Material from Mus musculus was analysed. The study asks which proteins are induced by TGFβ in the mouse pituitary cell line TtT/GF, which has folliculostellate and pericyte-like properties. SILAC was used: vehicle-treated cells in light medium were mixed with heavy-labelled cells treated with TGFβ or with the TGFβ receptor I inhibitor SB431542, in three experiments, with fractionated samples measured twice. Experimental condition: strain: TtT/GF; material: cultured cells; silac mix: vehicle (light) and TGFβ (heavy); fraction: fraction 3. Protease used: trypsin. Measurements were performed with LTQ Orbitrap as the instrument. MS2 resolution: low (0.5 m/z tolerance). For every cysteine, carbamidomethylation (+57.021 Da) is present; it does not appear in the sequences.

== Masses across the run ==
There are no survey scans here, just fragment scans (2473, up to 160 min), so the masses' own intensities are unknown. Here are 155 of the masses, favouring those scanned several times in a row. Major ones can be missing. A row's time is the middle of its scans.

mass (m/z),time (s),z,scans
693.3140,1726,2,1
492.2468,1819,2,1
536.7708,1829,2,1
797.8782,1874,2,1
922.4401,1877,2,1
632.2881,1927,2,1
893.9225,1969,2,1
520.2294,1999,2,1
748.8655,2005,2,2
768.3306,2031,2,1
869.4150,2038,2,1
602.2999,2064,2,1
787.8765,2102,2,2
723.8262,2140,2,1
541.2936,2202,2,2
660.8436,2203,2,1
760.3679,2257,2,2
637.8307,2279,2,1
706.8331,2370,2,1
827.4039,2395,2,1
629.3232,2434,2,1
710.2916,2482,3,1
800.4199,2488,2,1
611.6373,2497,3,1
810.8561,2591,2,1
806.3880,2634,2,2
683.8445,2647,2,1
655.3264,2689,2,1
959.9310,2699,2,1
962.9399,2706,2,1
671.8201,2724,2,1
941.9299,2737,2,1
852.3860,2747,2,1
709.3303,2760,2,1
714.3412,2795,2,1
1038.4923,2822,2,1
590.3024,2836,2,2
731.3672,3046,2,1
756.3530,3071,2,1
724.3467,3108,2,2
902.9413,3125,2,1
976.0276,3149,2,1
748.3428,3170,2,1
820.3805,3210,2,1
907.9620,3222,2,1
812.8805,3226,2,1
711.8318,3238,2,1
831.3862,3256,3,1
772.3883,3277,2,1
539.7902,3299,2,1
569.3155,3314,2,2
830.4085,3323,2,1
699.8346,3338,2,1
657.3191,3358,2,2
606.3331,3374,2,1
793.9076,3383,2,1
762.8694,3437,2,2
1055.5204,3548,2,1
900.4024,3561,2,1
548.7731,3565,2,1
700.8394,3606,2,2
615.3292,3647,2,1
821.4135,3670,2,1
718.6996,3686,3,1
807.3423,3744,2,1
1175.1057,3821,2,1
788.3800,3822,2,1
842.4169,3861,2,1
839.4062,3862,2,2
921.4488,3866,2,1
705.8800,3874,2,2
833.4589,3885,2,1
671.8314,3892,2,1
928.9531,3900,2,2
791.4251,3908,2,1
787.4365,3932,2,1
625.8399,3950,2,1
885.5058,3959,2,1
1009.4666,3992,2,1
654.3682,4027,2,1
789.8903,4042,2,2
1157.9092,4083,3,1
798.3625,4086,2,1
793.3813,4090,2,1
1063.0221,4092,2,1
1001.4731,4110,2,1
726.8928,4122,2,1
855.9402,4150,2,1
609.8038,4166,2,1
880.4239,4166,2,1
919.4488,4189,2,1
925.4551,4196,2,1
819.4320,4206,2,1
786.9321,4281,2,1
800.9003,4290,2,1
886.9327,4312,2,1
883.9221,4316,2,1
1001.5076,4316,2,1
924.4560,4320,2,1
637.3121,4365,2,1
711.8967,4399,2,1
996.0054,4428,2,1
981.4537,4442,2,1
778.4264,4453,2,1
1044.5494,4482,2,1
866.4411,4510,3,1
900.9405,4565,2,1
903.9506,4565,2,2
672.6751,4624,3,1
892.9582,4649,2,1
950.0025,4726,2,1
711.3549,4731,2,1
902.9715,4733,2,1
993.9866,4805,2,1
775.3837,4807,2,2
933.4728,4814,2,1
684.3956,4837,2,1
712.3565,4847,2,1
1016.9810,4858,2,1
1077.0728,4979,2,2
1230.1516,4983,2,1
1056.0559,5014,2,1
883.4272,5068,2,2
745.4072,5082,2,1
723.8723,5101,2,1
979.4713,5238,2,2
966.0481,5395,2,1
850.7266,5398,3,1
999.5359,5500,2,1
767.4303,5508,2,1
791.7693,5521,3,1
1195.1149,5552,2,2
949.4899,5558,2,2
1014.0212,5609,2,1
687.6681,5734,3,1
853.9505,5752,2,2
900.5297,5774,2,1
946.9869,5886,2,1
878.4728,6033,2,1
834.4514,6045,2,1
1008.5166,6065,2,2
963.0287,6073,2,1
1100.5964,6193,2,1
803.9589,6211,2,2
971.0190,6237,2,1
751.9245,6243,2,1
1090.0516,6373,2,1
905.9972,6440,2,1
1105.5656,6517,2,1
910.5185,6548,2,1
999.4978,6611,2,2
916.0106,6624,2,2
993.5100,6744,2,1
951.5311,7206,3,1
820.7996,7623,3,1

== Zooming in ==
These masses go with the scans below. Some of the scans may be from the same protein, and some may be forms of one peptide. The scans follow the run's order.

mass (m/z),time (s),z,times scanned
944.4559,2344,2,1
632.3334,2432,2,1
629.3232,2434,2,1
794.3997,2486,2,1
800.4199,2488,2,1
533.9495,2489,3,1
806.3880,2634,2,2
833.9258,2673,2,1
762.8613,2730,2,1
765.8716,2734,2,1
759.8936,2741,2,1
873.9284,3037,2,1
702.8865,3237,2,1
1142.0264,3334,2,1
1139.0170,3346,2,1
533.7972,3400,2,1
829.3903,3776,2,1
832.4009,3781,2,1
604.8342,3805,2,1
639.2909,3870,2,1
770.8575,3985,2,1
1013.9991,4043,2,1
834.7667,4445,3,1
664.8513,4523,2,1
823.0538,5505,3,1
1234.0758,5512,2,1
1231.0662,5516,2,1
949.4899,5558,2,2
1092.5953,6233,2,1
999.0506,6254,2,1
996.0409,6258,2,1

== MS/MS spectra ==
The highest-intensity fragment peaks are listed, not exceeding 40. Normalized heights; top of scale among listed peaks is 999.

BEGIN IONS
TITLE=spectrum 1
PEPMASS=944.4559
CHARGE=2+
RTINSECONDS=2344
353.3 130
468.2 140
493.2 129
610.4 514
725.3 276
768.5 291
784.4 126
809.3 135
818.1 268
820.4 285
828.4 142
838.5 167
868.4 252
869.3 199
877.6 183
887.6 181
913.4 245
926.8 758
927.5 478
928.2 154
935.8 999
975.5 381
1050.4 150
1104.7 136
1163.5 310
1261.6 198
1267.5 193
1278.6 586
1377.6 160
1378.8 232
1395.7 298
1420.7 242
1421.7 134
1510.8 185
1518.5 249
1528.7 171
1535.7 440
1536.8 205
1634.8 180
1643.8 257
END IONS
Ions assigned:
353.3	y3+
468.2	y4+
493.2	b4+
610.4	y6+
725.3	y7+
768.5	b13++
784.4	b6+
818.1	b14++
820.4	y14++ or y8-H2O+
838.5	y8+
868.4	b15++
887.6	y15++
913.4	b7+
935.8	p-H2O++
975.5	y9+
1050.4	b8+
1104.7	y10+
1163.5	b9+
1261.6	b10-NH3+
1267.5	y11+
1278.6	b10+
1377.6	y12-H2O+
1395.7	y12+
1420.7	b12+
1421.7	b12+ M+1
1510.8	y13+
1535.7	b13+
1536.8	b13+ M+1
1634.8	b14+
Sequences that fit:
1. NK[+6.0201]EDQYEHLDAADVTK[+6.0201]: firm, 99%
Source protein: Heat shock 70 kDa protein 4 (Hspa4, Q61316)

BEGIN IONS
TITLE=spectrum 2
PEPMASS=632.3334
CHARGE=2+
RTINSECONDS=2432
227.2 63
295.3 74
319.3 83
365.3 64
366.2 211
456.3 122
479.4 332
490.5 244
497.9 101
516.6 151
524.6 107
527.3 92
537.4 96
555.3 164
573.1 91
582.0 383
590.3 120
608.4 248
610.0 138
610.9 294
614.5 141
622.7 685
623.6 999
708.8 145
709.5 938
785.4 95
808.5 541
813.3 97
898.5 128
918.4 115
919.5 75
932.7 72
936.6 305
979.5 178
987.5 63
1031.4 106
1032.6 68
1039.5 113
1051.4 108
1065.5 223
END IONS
Ions assigned:
295.3	y2+
366.2	y3+
456.3	b4+
479.4	y4+
527.3	a5+
555.3	b5+
582.0	y10++
590.3	y5-H2O+
608.4	y5+
623.6	p-H2O++
709.5	y6+
785.4	b7+
808.5	y7+
898.5	b8+
936.6	y8+
1065.5	y9+ or b10-H2O+
Sequences that fit:
1. TPEQVTEIANR[+6.0201]: firm, 99%
Source protein: Mitochondrial import inner membrane translocase subunit TIM50 (Timm50, Q9D880)

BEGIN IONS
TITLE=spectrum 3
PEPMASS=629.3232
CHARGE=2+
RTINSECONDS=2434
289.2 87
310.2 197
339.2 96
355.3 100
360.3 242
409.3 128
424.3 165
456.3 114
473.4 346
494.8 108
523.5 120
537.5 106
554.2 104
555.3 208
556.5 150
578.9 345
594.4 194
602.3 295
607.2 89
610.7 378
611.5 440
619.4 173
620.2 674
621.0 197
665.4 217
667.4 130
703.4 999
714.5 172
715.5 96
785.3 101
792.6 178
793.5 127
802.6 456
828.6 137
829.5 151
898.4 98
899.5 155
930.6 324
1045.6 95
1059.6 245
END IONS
Compared with scan 2, the neutral mass is about 6.02 Da lighter. The peaks in common include scan 2's b5+, b7+ and b8+. Shifted by that mass: that scan's y2+ to 289.2, y3+ to 360.3, y4+ to 473.4, y5+ to 602.3, y6+ to 703.4.
Ions assigned:
289.2	y2+
310.2	b3-H2O+
360.3	y3+
456.3	b4+ or y4-NH3+
473.4	y4+
555.3	b5+
578.9	y10++
602.3	y5+
620.2	p-H2O++
703.4	y6+
785.3	b7+
802.6	y7+
898.4	b8+
930.6	y8+
1059.6	y9+
Sequences that fit:
1. TPEQVTEIANR: firm, 99%
Source protein: Mitochondrial import inner membrane translocase subunit TIM50 (Timm50, Q9D880)

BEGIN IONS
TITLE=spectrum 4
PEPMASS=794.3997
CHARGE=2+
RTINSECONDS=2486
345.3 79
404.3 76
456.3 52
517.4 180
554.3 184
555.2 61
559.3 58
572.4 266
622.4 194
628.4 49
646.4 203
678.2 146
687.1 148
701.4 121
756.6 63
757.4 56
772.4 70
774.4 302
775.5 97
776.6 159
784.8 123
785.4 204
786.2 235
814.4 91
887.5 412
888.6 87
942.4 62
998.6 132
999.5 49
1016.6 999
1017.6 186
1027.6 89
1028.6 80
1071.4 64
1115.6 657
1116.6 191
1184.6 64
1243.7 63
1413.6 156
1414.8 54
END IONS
Ions assigned:
345.3	b3+
404.3	y3+
456.3	b4-NH3+
517.4	y4+
554.3	b5-H2O+
572.4	b5+
622.4	y10++
628.4	y5-H2O+
646.4	y5+
687.1	y11++
701.4	b6+
756.6	y6-H2O+
774.4	y6+
775.5	y6+ M+1
785.4	p-H2O++
814.4	b7+
887.5	y7+
888.6	y7+ M+1
998.6	y8-H2O+
1016.6	y8+
1017.6	y8+ M+1
1071.4	b9+
1115.6	y9+
1116.6	y9+ M+1
1184.6	b10+
1243.7	y10+
Sequences that fit:
1. TNEKVELQELNDR: firm, 99%
Source protein: Vimentin (Vim, P20152) (or a close relative)

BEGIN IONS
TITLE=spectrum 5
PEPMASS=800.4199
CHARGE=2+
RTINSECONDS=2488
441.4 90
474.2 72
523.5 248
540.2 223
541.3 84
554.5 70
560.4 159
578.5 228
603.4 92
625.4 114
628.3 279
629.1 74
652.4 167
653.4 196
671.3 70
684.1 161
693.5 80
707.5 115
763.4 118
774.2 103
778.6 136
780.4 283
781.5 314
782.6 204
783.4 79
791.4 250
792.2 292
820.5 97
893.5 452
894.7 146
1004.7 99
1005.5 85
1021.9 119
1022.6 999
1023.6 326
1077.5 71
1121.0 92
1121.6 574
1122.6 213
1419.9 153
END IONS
Ions assigned:
523.5	y4+
560.4	b5-H2O+
578.5	b5+
628.3	y10++
652.4	y5+
684.1	y11-H2O++
707.5	b6+
763.4	y6-NH3+
780.4	y6+
791.4	p-H2O++
820.5	b7+
893.5	y7+
894.7	y7+ M+1
1004.7	y8-H2O+
1022.6	y8+
1023.6	y8+ M+1
1077.5	b9+
1121.6	y9+
1122.6	y9+ M+1
1419.9	b12+
Sequences that fit:
1. TNEK[+6.0201]VELQELNDR[+6.0201]: firm, 99%
Source protein: Vimentin (Vim, P20152) (or a close relative)

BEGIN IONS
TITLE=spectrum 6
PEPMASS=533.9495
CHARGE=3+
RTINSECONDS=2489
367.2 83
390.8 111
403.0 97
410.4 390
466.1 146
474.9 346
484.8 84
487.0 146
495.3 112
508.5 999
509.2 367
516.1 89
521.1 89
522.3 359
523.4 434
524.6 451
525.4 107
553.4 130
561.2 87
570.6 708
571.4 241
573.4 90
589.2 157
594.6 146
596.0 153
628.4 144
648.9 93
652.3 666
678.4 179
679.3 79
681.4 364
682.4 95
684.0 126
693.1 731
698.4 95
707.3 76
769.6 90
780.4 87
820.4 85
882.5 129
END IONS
Same neutral mass as scan 5, in a different charge state and at about the same time. Shared peaks include scan 5's b6+, b7+, y4+, y5+, y6+ and y10++.
Ions assigned:
390.8	y6++
410.4	y3+
474.9	b8++
523.4	y4+
596.0	b10++
628.4	y10++
652.3	y5+
693.1	y11++
707.3	b6+
780.4	y6+
820.4	b7+
Sequences that fit:
1. TNEK[+6.0201]VELQELNDR[+6.0201]: firm, 99%
Source protein: Vimentin (Vim, P20152) (or a close relative)

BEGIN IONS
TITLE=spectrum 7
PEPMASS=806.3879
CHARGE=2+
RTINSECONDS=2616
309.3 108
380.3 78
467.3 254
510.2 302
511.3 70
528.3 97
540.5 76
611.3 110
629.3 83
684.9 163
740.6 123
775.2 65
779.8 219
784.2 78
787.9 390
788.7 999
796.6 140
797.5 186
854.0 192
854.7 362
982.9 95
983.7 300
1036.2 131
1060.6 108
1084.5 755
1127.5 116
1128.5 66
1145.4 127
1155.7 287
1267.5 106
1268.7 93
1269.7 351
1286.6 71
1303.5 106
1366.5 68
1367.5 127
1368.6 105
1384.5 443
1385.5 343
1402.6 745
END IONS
Ions assigned:
309.3	y3+
380.3	y4+
467.3	y5+
510.2	b5-H2O+
528.3	b5+
611.3	b6-H2O+
629.3	b6+
684.9	y13++
740.6	y7+
797.5	p-H2O++
854.7	y8+
983.7	y9+
1084.5	y10+
1127.5	b10-H2O+
1145.4	b10+
1155.7	y11+
1269.7	y12+
1286.6	b12-NH3+
1303.5	b12+
1384.5	b13-H2O+
1385.5	b13-H2O+ M+1
1402.6	b13+
Sequences that fit:
1. ENVNATENCISAVGK[+6.0201]: firm, 99%
Source protein: Importin-5 (Ipo5, Q8BKC5)

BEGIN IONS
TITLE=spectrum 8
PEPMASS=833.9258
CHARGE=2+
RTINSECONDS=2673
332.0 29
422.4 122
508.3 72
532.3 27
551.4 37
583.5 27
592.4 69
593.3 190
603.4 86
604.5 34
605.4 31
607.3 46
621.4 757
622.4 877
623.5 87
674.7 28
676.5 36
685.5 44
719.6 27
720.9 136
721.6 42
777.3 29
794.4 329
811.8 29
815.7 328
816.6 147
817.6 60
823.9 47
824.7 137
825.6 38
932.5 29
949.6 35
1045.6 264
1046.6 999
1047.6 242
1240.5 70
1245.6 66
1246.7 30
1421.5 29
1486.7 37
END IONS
Ions assigned:
422.4	y3+
551.4	y4+
592.4	y10++
593.3	a6+
603.4	b6-H2O+
604.5	b6-H2O+ M+1
621.4	b6+
622.4	y5+
623.5	y5+ M+1
676.5	y12-H2O++
685.5	y12++
720.9	y13++
824.7	p-H2O++
932.5	y8-NH3+
949.6	y8+
1045.6	b10+
1046.6	y9+
1047.6	y9+ M+1
1240.5	y11+
1245.6	b12+
1246.7	b12+ M+1
1486.7	b14+
Sequences that fit:
1. LLAEGHPDPDAELQR[+6.0201]: firm, 99%
Source protein: RNA-binding protein 25 (Rbm25, B2RY56)

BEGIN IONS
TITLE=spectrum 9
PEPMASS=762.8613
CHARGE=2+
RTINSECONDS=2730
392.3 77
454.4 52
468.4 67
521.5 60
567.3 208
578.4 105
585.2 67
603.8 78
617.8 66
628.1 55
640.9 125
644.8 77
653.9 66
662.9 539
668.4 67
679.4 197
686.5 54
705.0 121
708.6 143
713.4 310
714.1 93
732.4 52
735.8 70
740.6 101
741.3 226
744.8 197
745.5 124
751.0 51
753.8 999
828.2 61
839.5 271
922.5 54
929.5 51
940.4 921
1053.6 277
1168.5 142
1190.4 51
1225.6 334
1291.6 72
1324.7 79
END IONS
Ions assigned:
392.3	y4+
454.4	b5-H2O+
521.5	y5+
567.3	b6-H2O+
578.4	y6+
653.9	y13-H2O++
662.9	y13++
668.4	b7-H2O+
679.4	y7+
686.5	b7+
713.4	y14++
753.8	p-H2O++
839.5	y8+
922.5	y9-H2O+
929.5	b9-H2O+
940.4	y9+
1053.6	y10+
1168.5	y11+
1225.6	y12+
1291.6	b13+
1324.7	y13+
Sequences that fit:
1. VTVGDITCTGEGTSK: firm, 99%
Source protein: Interferon-inducible double-stranded RNA-dependent protein kinase activator A (Prkra, Q9WTX2)

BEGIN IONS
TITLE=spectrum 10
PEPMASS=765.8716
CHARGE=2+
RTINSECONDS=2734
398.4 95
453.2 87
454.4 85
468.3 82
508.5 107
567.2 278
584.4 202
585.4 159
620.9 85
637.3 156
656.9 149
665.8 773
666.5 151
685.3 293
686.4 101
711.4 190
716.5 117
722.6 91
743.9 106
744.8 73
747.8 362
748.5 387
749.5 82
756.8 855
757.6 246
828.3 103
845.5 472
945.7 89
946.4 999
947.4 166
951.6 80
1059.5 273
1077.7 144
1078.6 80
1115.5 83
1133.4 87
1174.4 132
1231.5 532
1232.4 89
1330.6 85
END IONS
Against scan 9, the neutral mass is about 6.02 Da heavier. Moved by the same mass: scan 9's y4+ to 398.4, y6+ to 584.4, y7+ to 685.3, y8+ to 845.5, y9+ to 946.4.
Ions assigned:
398.4	y4+
567.2	b6-H2O+ or y6-NH3+
584.4	y6+
665.8	y13++
685.3	y7+
716.5	y14++
756.8	p-H2O++
828.3	b8-H2O+ or y8-NH3+
845.5	y8+
946.4	y9+
1059.5	y10+
1115.5	b11-H2O+
1133.4	b11+
1174.4	y11+
1231.5	y12+
1232.4	y12+ M+1
1330.6	y13+
Sequences that fit:
1. VTVGDITCTGEGTSK[+6.0201]: firm, 99%
Source protein: Interferon-inducible double-stranded RNA-dependent protein kinase activator A (Prkra, Q9WTX2)

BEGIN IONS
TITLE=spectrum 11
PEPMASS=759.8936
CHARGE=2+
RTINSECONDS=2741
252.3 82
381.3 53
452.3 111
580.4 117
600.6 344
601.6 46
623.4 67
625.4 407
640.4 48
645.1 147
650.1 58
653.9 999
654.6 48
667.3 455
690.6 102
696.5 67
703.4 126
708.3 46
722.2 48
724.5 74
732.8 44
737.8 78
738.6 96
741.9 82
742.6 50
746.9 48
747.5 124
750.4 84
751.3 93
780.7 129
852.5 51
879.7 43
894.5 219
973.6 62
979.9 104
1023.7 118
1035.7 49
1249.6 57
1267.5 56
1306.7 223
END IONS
Ions assigned:
252.3	y2+ or b3-H2O+
381.3	y3+
452.3	y4+
580.4	y5+
625.4	b6+
645.1	y12-H2O++
653.9	y12++
667.3	y6+
703.4	y13++
751.3	p-H2O++
780.7	y7+
852.5	b8+
894.5	y8+
1023.7	y9+
1306.7	y12+
Sequences that fit:
1. IVGPEENLSQAEAR[+6.0201]: firm, 99%
Source protein: Procollagen-lysine,2-oxoglutarate 5-dioxygenase 2 (Plod2, Q9R0B9)

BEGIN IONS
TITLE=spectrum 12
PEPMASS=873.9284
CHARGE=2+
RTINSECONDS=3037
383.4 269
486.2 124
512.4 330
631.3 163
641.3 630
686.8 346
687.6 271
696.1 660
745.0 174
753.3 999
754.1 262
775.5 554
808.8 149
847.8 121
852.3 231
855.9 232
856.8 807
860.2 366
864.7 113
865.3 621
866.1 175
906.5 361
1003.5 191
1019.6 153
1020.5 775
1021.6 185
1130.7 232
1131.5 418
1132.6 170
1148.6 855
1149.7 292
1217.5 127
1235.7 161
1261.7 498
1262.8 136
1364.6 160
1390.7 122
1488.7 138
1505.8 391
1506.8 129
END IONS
Ions assigned:
383.4	y3+
486.2	b4+
512.4	y4+
631.3	y10++
641.3	y5+
696.1	y11++
753.3	y12++
775.5	y6+
865.3	p-H2O++
906.5	y7+
1003.5	y8-NH3+
1020.5	y8+
1021.6	y8+ M+1
1148.6	y9+
1149.7	y9+ M+1
1235.7	b10+
1261.7	y10+
1262.8	y10+ M+1
1364.6	b11+
1390.7	y11+
1488.7	y12-NH3+
1505.8	y12+
1506.8	y12+ M+1
Sequences that fit:
1. LQDEIQNMK[+6.0201]EEMAR[+6.0201]: firm, 99%
Source protein: Vimentin (Vim, P20152)

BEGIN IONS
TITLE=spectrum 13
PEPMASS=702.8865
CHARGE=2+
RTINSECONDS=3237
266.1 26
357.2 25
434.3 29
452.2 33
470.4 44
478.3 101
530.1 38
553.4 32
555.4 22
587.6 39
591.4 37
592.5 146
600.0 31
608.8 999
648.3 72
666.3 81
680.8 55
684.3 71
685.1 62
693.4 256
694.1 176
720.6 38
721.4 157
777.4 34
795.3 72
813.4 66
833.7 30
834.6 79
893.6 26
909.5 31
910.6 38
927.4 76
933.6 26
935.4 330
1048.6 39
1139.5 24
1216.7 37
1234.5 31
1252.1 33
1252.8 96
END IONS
Ions assigned:
266.1	y2+
357.2	b4+
452.2	b5-H2O+
470.4	b5+
478.3	y4+
553.4	b6-H2O+
592.5	y5+
608.8	y11++
666.3	b7-H2O+
684.3	b7+
693.4	p-H2O++
721.4	y6+
795.3	b8-H2O+
813.4	b8+
834.6	y7+
909.5	b9-H2O+
910.6	b9-NH3+
927.4	b9+
935.4	y8+
1048.6	y9+
1139.5	b11+
1216.7	y11+
1252.8	b12+
Sequences that fit:
1. STPAITLENPDIK[+6.0201]: firm, 99%
Source protein: NADH-cytochrome b5 reductase 3 (Cyb5r3, Q9DCN2)

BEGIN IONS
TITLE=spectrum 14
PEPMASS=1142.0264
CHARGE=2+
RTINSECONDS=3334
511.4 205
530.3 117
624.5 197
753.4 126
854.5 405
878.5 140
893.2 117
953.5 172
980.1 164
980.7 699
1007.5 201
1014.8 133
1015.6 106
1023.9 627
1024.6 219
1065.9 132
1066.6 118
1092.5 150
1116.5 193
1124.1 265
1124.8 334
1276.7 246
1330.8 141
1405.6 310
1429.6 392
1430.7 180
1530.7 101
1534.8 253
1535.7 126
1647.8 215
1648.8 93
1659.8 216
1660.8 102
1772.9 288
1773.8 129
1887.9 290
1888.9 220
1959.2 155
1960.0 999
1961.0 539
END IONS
Ions assigned:
511.4	y4+
624.5	y5+
753.4	y6+
854.5	y7+
878.5	b9+
953.5	y8+
980.7	y17++
1007.5	b10+
1023.9	y18++
1092.5	y19++
1116.5	y9+
1276.7	y10+
1330.8	b12+
1405.6	y11+
1429.6	b13+
1430.7	b13+ M+1
1530.7	b14+
1534.8	y12+
1535.7	y12+ M+1
1647.8	y13+
1648.8	y13+ M+1
1659.8	b15+
1660.8	b15+ M+1
1772.9	b16+
1773.8	b16+ M+1
1887.9	b17+
1888.9	b17+ M+1
1960.0	y17+
1961.0	y17+ M+1
Sequences that fit:
1. VHSPSGALEECYVTEIDQDK[+6.0201]: firm, 99%
Source protein: Filamin-A (Flna, Q8BTM8)

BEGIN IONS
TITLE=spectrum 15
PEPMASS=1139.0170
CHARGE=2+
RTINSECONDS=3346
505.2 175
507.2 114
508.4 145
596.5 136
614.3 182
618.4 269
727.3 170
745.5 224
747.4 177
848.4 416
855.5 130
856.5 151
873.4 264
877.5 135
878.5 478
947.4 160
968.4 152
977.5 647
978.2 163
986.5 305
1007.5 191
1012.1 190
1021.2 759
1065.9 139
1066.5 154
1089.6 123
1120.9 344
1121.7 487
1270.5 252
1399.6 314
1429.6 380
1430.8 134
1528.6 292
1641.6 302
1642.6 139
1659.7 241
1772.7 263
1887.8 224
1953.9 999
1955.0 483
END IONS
Compared with scan 14, the neutral mass is about 6.02 Da lighter. Recurring here: that scan's b9+, b10+, b13+, b15+, b16+ and b17+. Shifted by that mass: scan 14's y4+ to 505.2, y6+ to 747.4, y7+ to 848.4, y8+ to 947.4, y10+ to 1270.5.
Ions assigned:
505.2	y4+
508.4	b5+
618.4	y5+ or b7-H2O+
747.4	y6+
848.4	y7+
878.5	b9+
947.4	y8+
977.5	y17++
1007.5	b10+
1012.1	y18-H2O++
1021.2	y18++
1065.9	b19++
1089.6	y19++
1270.5	y10+
1399.6	y11+
1429.6	b13+
1430.8	b13+ M+1
1528.6	y12+
1641.6	y13+
1642.6	y13+ M+1
1659.7	b15+
1772.7	b16+
1887.8	b17+
1953.9	y17+
1955.0	y17+ M+1
Sequences that fit:
1. VHSPSGALEECYVTEIDQDK: firm, 99%
Source protein: Filamin-A (Flna, Q8BTM8)

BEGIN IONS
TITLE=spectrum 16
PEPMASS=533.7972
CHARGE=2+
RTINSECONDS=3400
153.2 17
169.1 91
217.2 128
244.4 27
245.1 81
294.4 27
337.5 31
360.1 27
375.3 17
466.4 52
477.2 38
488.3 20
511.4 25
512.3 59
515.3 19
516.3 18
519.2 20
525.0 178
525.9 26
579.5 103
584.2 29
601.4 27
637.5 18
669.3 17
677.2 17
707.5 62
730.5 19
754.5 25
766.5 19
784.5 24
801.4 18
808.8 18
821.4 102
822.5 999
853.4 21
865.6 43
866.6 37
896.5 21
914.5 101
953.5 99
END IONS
Ions assigned:
153.2	y1+
217.2	a2+
245.1	b2+
337.5	y3+
360.1	b3+
466.4	y4+
488.3	b4+
525.0	p-H2O++
579.5	y5+
584.2	b5-NH3+
601.4	b5+
707.5	y6+
730.5	b6+
784.5	b7-NH3+
801.4	b7+
822.5	y7+
896.5	b8-H2O+
914.5	b8+
953.5	y8+
Sequences that fit:
1. LMDQLEALK[+6.0201]: firm, 99%
Source protein: Vacuolar protein sorting-associated protein VTA1 homolog (Vta1, Q9CR26)

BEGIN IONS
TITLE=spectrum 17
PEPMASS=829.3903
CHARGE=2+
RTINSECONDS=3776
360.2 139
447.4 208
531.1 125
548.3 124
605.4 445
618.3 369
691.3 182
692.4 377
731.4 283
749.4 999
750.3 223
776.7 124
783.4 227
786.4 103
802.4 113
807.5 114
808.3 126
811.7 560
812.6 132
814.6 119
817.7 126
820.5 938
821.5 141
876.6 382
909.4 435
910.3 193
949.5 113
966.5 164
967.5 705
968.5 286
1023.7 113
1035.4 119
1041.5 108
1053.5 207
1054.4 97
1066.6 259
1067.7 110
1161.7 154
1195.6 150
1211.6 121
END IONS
Ions assigned:
360.2	y3+
447.4	y4+
548.3	y5+
605.4	y6+
691.3	b6+
692.4	y7+
731.4	y8-H2O+
749.4	y8+
750.3	y8+ M+1
802.4	y9-H2O+
909.4	b8+
910.3	b8+ M+1
966.5	b9+
967.5	y10+
968.5	y10+ M+1
1053.5	b10+
1054.4	b10+ M+1
1066.6	y11+
1067.7	y11+ M+1
1195.6	y12+
1211.6	b12+
Sequences that fit:
1. YDALEVFAGSGTSGQR: firm, 99%
Source protein: Procollagen C-endopeptidase enhancer 1 (Pcolce, Q61398)

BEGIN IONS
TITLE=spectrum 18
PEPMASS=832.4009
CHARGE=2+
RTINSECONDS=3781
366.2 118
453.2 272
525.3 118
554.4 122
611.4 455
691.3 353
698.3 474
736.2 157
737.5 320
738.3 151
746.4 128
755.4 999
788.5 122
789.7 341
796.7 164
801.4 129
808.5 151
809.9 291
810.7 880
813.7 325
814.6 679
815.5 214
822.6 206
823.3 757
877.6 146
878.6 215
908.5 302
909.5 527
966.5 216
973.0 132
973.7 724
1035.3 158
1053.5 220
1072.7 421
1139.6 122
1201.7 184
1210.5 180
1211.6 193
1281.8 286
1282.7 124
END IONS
Relative to scan 17, the neutral mass is about 6.02 Da heavier. The peaks in common include scan 17's b6+, b8+, b9+, b10+ and b12+. Moved by the same mass: scan 17's y3+ to 366.2, y4+ to 453.2, y5+ to 554.4, y6+ to 611.4, y7+ to 698.3.
Ions assigned:
366.2	y3+
453.2	y4+
554.4	y5+
611.4	y6+
691.3	b6+
698.3	y7+
755.4	y8+
808.5	y9-H2O+
823.3	p-H2O++
909.5	b8+
966.5	b9+
973.7	y10+
1053.5	b10+
1072.7	y11+
1201.7	y12+
1211.6	b12+
Sequences that fit:
1. YDALEVFAGSGTSGQR[+6.0201]: firm, 99%
Source protein: Procollagen C-endopeptidase enhancer 1 (Pcolce, Q61398)

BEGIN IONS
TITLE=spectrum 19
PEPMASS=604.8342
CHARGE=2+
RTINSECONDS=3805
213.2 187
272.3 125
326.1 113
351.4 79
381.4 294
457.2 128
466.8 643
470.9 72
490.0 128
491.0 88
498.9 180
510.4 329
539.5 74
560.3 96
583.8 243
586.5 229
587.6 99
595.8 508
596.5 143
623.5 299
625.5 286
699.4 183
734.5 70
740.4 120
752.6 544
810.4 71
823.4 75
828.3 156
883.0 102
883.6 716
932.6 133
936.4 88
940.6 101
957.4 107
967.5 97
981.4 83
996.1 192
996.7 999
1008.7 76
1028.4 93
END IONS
Ions assigned:
213.2	b2+
326.1	b3+
381.4	y3+
457.2	b4+
490.0	y8-H2O++
498.9	y8++
510.4	y4+
586.5	b5+
587.6	b5+ M+1
595.8	p-H2O++
623.5	y5+
699.4	b6+
734.5	y6-H2O+
752.6	y6+
810.4	b7-H2O+
883.6	y7+
957.4	b8+
996.7	y8+
1028.4	b9+
Sequences that fit:
1. VLLMELEEAR[+6.0201]: firm, 99%
Source protein: Nucleoprotein TPR (Tpr, F6ZDS4)

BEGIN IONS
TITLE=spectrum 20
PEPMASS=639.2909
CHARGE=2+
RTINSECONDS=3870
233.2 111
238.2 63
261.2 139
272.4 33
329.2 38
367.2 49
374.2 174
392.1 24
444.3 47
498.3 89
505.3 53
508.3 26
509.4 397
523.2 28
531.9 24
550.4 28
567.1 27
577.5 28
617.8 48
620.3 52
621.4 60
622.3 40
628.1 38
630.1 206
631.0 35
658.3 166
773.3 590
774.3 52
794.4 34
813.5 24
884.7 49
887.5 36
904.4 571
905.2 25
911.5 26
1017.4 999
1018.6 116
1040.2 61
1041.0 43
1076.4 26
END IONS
Ions assigned:
233.2	a2+
238.2	y2+
261.2	b2+
367.2	y3+
374.2	b3+
498.3	y4+
505.3	b4+
509.4	y8++
620.3	b5+
630.1	p-H2O++
658.3	y5+
773.3	y6+
774.3	y6+ M+1
904.4	y7+
905.2	y7+ M+1
911.5	b7+
1017.4	y8+
1018.6	y8+ M+1
Sequences that fit:
1. FILMDCMEGR[+6.0201]: firm, 99%
Source protein: Ragulator complex protein LAMTOR2 (Lamtor2, Q9JHS3)

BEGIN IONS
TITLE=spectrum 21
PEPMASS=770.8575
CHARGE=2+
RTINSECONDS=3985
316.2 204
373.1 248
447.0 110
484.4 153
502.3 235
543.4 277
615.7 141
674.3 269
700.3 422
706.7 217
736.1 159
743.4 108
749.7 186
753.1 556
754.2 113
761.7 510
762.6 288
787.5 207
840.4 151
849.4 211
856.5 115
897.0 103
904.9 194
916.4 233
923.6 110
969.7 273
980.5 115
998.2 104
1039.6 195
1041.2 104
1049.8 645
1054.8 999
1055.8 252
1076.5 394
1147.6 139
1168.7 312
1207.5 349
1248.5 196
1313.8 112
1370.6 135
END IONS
Ions assigned:
316.2	y2+
543.4	y4+
674.3	y5+
706.7	y11++
761.7	p-H2O++
787.5	y6+
849.4	b7-H2O+
916.4	y7+
980.5	b8-H2O+
1076.5	y8+
1147.6	y9+
1207.5	b10-H2O+
1248.5	y10+
1370.6	b11-H2O+
Sequences that fit:
1. EYTACELMNIYK[+6.0201]: firm, 99%
Source protein: Phenylalanine--tRNA ligase beta subunit (Farsb, Q9WUA2)

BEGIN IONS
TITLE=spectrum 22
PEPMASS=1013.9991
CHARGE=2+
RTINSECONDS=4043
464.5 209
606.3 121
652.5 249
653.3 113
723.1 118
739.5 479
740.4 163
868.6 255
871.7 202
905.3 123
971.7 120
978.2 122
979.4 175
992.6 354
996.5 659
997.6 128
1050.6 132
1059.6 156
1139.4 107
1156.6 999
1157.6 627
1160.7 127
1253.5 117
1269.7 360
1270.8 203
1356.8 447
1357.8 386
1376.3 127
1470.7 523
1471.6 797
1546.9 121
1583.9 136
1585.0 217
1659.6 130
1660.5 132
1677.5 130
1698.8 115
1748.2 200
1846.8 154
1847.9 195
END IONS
Ions assigned:
464.5	y4+
652.5	y6+
739.5	y7+
868.6	y8+
871.7	b9+
996.5	y9+
997.6	y9+ M+1
1156.6	y10+
1157.6	y10+ M+1
1269.7	y11+
1270.8	y11+ M+1
1356.8	y12+
1357.8	y12+ M+1
1470.7	y13+
1546.9	b15-NH3+
1583.9	y14+
1698.8	y15+
1846.8	b18+
1847.9	b18+ M+1
Sequences that fit:
1. ISGADINSICQESGMLAVR[+6.0201]: firm, 99%
Source protein: 26S proteasome regulatory subunit 6B (Psmc4, P54775)

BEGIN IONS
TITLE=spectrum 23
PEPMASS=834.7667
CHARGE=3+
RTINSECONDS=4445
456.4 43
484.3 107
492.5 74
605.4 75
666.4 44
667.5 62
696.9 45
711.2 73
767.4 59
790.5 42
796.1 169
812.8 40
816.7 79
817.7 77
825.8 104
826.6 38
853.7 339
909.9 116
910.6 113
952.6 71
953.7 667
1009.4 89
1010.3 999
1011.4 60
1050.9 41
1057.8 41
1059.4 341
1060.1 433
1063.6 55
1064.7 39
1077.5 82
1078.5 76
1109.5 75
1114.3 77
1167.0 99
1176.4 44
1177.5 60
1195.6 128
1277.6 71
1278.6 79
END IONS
Ions assigned:
484.3	b5+
666.4	b7-H2O+
767.4	y14++
796.1	y15++
853.7	y16++
909.9	y17++
953.7	y18++
1010.3	y19++
1059.4	y20++
1077.5	y9+
1167.0	y22++ or b23-H2O++
1195.6	y23++
Sequences that fit:
1. IGDVVLSIDGISAQGMTHLEAQNK[+6.0201]: firm, 99%
Source protein: PDZ and LIM domain protein 5 (Pdlim5, Q8CI51)

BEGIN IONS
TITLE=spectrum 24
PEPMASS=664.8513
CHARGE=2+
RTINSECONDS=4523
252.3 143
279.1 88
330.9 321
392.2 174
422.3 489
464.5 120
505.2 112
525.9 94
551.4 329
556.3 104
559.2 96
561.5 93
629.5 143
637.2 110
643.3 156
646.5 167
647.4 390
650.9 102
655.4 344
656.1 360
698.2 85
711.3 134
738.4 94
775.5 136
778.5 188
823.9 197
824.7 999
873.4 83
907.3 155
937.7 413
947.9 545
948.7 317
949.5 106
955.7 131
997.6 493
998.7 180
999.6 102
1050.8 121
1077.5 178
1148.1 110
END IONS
Ions assigned:
252.3	y2+
279.1	b2+
392.2	b3+
422.3	y4+
505.2	b4+
525.9	y9++
551.4	y5+
646.5	y6-H2O+
647.4	b5-H2O+ or y6-NH3+
656.1	p-H2O++
778.5	b6+
824.7	y7+
907.3	b7+
937.7	y8+
1050.8	y9+
1077.5	b9+
Sequences that fit:
1. YDLLCLEGLAR[+6.0201]: firm, 99%
Source protein: Phenylalanine--tRNA ligase beta subunit (Farsb, Q9WUA2)

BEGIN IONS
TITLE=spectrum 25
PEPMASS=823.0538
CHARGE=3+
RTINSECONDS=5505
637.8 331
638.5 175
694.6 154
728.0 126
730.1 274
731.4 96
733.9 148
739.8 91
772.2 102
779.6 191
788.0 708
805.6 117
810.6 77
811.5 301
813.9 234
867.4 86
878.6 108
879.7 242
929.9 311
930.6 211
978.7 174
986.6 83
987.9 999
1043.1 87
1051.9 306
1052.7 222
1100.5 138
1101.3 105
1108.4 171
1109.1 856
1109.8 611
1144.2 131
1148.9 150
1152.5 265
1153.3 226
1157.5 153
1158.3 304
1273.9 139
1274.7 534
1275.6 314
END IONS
Ions assigned:
637.8	y9++
694.6	y10++
730.1	y11++
739.8	y18+++
779.6	y12++
867.4	y6+
879.7	y14++
929.9	y15++
987.9	y16++
1043.1	y17-H2O++
1051.9	y17++
1109.1	y18++
1152.5	y19++
1158.3	b19++
1274.7	y9+
1275.6	y9+ M+1
Sequences that fit:
1. YSNEDTLSVALPYFWEHFDK[+6.0201]: firm, 99%
Source protein: Elongation factor 1-gamma (Eef1g, Q9D8N0)

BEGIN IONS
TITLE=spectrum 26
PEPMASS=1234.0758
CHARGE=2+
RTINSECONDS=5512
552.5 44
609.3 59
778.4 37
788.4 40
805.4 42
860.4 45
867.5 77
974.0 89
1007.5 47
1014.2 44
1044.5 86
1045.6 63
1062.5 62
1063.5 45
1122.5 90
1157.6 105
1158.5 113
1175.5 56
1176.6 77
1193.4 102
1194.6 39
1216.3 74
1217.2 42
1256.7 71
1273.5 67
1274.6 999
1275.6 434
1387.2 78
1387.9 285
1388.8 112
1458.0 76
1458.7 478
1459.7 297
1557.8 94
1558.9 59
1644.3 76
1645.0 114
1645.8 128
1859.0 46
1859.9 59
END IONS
Same neutral mass as scan 25, at another charge and at about the same time. Shared peaks include scan 25's b19++, y6+ and y9+.
Ions assigned:
552.5	y4+
609.3	b5+
805.4	b7-H2O+
867.5	y6+
1062.5	b10-H2O+
1158.5	b19++
1175.5	b11-H2O+
1176.6	b11-NH3+
1193.4	b11+
1194.6	b11+ M+1
1256.7	y9-H2O+
1273.5	b12-NH3+
1274.6	y9+
1275.6	y9+ M+1
1387.9	y10+
1388.8	y10+ M+1
1458.7	y11+
1459.7	y11+ M+1
1557.8	y12+
1558.9	y12+ M+1
1645.0	y13+
1645.8	y13+ M+1
1859.0	y15+
1859.9	y15+ M+1
Sequences that fit:
1. YSNEDTLSVALPYFWEHFDK[+6.0201]: firm, 99%
Source protein: Elongation factor 1-gamma (Eef1g, Q9D8N0)

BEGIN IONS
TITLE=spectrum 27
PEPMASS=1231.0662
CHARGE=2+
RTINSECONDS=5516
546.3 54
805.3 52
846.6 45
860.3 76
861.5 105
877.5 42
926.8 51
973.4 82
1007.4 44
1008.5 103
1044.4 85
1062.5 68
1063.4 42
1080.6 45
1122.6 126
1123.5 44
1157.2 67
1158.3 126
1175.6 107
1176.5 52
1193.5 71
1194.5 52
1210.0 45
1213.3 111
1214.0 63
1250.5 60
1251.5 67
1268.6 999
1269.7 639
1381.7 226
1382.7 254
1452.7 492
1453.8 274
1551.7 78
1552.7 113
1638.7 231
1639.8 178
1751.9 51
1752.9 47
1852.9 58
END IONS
Relative to scan 26, this peptide measures about 6.02 Da lighter. The peaks in common include scan 26's b11+ and b19++. Moved by the same mass: that scan's y4+ to 546.3, y6+ to 861.5, y9+ to 1268.6, y10+ to 1381.7, y11+ to 1452.7.
Ions assigned:
546.3	y4+
805.3	b7-H2O+
861.5	y6+
926.8	y15++
1008.5	y7+
1062.5	b10-H2O+
1080.6	b10+
1158.3	b19++
1175.6	b11-H2O+
1193.5	b11+
1194.5	b11+ M+1
1250.5	y9-H2O+
1251.5	y9-NH3+
1268.6	y9+
1269.7	y9+ M+1
1381.7	y10+
1452.7	y11+
1551.7	y12+
1638.7	y13+
1639.8	y13+ M+1
1751.9	y14+
1752.9	y14+ M+1
1852.9	y15+
Sequences that fit:
1. YSNEDTLSVALPYFWEHFDK: firm, 99%
Source protein: Elongation factor 1-gamma (Eef1g, Q9D8N0)

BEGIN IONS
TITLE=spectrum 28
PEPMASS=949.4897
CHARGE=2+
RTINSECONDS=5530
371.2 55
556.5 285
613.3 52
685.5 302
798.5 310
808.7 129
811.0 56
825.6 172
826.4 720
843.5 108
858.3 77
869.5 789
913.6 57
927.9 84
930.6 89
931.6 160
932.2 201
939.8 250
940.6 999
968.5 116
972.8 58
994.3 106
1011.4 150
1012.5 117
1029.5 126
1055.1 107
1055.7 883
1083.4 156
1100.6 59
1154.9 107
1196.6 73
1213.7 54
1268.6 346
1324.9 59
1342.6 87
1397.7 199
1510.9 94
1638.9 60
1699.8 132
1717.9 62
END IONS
Ions assigned:
371.2	b3-NH3+
556.5	y4+
613.3	b5-NH3+
685.5	y5+
798.5	y6+
811.0	y14-H2O++
825.6	b7-H2O+
826.4	b7-NH3+
843.5	b7+
869.5	y7+
913.6	b8-NH3+
930.6	b8+
940.6	p-H2O++
968.5	y8+
1011.4	b9-H2O+
1029.5	b9+
1055.7	y9+
1083.4	b10-NH3+
1100.6	b10+
1154.9	y10+
1196.6	b11-NH3+
1213.7	b11+
1268.6	y11+
1324.9	b12-H2O+
1342.6	b12+
1397.7	y12+
1510.9	y13+
1638.9	y14+
1699.8	b15-H2O+
1717.9	b15+
Sequences that fit:
1. QMQLENVSVALEFLDR[+6.0201]: firm, 99%
Source protein: Filamin-A (Flna, Q8BTM8)

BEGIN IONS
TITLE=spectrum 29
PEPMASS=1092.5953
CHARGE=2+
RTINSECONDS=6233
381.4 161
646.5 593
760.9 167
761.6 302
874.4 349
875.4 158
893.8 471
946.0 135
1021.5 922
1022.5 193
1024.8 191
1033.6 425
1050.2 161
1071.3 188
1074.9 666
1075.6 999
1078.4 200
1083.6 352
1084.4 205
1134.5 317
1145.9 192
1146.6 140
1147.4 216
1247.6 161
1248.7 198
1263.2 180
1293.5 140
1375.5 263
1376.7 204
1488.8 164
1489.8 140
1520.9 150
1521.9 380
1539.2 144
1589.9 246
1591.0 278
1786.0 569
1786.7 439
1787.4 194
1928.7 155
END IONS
Ions assigned:
646.5	y6+
761.6	y7+
874.4	y8+
875.4	y8+ M+1
893.8	y16++
1021.5	y9+
1022.5	y9+ M+1
1033.6	b10-NH3+
1083.6	p-H2O++
1134.5	y10+
1146.6	b11-NH3+
1247.6	y11+
1293.5	b12-NH3+
1375.5	y12+
1488.8	y13+
1489.8	y13+ M+1
1520.9	b14-H2O+
1521.9	b14-NH3+
1589.9	y14+
1591.0	y14+ M+1
1786.0	y16+
Sequences that fit:
1. QQAAPVTLQLLFLDGEEALK: firm, 99%
Source protein: Glutaminyl-peptide cyclotransferase-like protein (Qpctl, Q8BH73)

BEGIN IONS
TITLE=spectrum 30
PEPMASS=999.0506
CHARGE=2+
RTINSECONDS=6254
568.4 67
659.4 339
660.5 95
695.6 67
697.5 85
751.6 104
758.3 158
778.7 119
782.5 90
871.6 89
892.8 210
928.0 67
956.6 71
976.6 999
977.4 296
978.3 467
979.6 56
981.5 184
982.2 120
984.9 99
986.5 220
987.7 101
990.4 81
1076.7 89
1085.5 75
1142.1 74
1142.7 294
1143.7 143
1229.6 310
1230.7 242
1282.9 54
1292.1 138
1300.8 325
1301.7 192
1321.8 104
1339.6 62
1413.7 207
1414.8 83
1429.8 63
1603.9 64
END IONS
Ions assigned:
659.4	y5+
660.5	y5+ M+1
697.5	b6+
758.3	y6+
871.6	y7+
986.5	y8+
1085.5	y9+
1142.7	y10+
1143.7	y10+ M+1
1229.6	y11+
1230.7	y11+ M+1
1282.9	y12-H2O+
1300.8	y12+
1301.7	y12+ M+1
1321.8	b13-NH3+
1413.7	y13+
1414.8	y13+ M+1
Sequences that fit:
1. VQENLLASGVDLVTYITR[+6.0201]: firm, 99%
Source protein: V-type proton ATPase subunit C 1 (Atp6v1c1, Q9Z1G3)

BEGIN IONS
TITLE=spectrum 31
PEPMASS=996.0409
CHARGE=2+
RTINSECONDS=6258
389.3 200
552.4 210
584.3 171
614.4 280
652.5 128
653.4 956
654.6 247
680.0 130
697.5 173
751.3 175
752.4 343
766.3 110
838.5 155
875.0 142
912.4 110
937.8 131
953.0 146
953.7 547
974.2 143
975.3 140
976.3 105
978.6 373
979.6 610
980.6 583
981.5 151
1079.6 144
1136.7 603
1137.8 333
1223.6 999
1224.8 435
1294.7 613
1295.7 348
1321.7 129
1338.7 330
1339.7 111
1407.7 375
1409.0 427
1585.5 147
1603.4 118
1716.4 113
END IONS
Relative to scan 30, the neutral mass is about 6.02 Da lighter. Shared peaks include that scan's b6+. Moved by the same mass: that scan's y5+ to 653.4, y6+ to 752.4, y9+ to 1079.6, y10+ to 1136.7, y11+ to 1223.6.
Ions assigned:
389.3	y3+
552.4	y4+
584.3	b5+
653.4	y5+
654.6	y5+ M+1
697.5	b6+
751.3	b7-NH3+
752.4	y6+
838.5	b8-NH3+
912.4	b9+
937.8	y17-H2O++
1079.6	y9+
1136.7	y10+
1137.8	y10+ M+1
1223.6	y11+
1294.7	y12+
1295.7	y12+ M+1
1321.7	b13-NH3+
1338.7	b13+
1339.7	b13+ M+1
1407.7	y13+
Sequences that fit:
1. VQENLLASGVDLVTYITR: firm, 99%
Source protein: V-type proton ATPase subunit C 1 (Atp6v1c1, Q9Z1G3)

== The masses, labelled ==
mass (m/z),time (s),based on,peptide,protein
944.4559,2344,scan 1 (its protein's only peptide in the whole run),NK[+6.0201]EDQYEHLDAADVTK[+6.0201],Hspa4 (rests on one peptide)
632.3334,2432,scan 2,TPEQVTEIANR[+6.0201],Timm50
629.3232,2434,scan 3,TPEQVTEIANR,Timm50
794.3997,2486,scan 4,TNEKVELQELNDR,Vim (or a close relative)
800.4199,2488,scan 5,TNEK[+6.0201]VELQELNDR[+6.0201],Vim (or a close relative)
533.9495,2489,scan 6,TNEK[+6.0201]VELQELNDR[+6.0201],Vim (or a close relative)
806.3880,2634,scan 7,ENVNATENCISAVGK[+6.0201],Ipo5
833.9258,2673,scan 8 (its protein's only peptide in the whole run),LLAEGHPDPDAELQR[+6.0201],Rbm25 (rests on one peptide)
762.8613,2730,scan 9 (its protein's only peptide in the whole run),VTVGDITCTGEGTSK,Prkra (rests on one peptide)
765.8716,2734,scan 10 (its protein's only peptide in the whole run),VTVGDITCTGEGTSK[+6.0201],Prkra (rests on one peptide)
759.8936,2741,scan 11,IVGPEENLSQAEAR[+6.0201],Plod2
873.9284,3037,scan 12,LQDEIQNMK[+6.0201]EEMAR[+6.0201],Vim
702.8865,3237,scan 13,STPAITLENPDIK[+6.0201],Cyb5r3
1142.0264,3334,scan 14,VHSPSGALEECYVTEIDQDK[+6.0201],Flna
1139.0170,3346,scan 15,VHSPSGALEECYVTEIDQDK,Flna
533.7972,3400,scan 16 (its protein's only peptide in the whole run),LMDQLEALK[+6.0201],Vta1 (rests on one peptide)
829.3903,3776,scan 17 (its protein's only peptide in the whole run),YDALEVFAGSGTSGQR,Pcolce (rests on one peptide)
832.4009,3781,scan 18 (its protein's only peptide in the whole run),YDALEVFAGSGTSGQR[+6.0201],Pcolce (rests on one peptide)
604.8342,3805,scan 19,VLLMELEEAR[+6.0201],Tpr
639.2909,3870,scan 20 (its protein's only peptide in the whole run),FILMDCMEGR[+6.0201],Lamtor2 (rests on one peptide)
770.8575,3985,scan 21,EYTACELMNIYK[+6.0201],Farsb
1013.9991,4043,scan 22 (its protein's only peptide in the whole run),ISGADINSICQESGMLAVR[+6.0201],Psmc4 (rests on one peptide)
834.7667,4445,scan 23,IGDVVLSIDGISAQGMTHLEAQNK[+6.0201],Pdlim5
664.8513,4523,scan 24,YDLLCLEGLAR[+6.0201],Farsb
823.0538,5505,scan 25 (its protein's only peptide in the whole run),YSNEDTLSVALPYFWEHFDK[+6.0201],Eef1g (rests on one peptide)
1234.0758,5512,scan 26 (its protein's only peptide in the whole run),YSNEDTLSVALPYFWEHFDK[+6.0201],Eef1g (rests on one peptide)
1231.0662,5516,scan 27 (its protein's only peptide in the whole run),YSNEDTLSVALPYFWEHFDK,Eef1g (rests on one peptide)
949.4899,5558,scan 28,QMQLENVSVALEFLDR[+6.0201],Flna
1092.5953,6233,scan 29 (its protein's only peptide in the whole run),QQAAPVTLQLLFLDGEEALK,Qpctl (rests on one peptide)
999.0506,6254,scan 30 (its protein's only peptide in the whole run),VQENLLASGVDLVTYITR[+6.0201],Atp6v1c1 (rests on one peptide)
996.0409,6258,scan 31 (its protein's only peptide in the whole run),VQENLLASGVDLVTYITR,Atp6v1c1 (rests on one peptide)

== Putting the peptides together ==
- Scans 4, 5, 6 and 12: 2 peptides of Vimentin (Vim, P20152). These scans cover residues 101-113 and 365-378 of its 466 residues. 1 of the peptides could also come from a close relative.
- Scans 14, 15 and 28: 2 peptides of Filamin-A (Flna, Q8BTM8). These scans cover residues 101-116 and 2368-2387 of its 2647 residues.
- Scans 21 and 24: 2 peptides of Phenylalanine--tRNA ligase beta subunit (Farsb, Q9WUA2). These scans cover residues 72-82 and 191-202 of its 589 residues.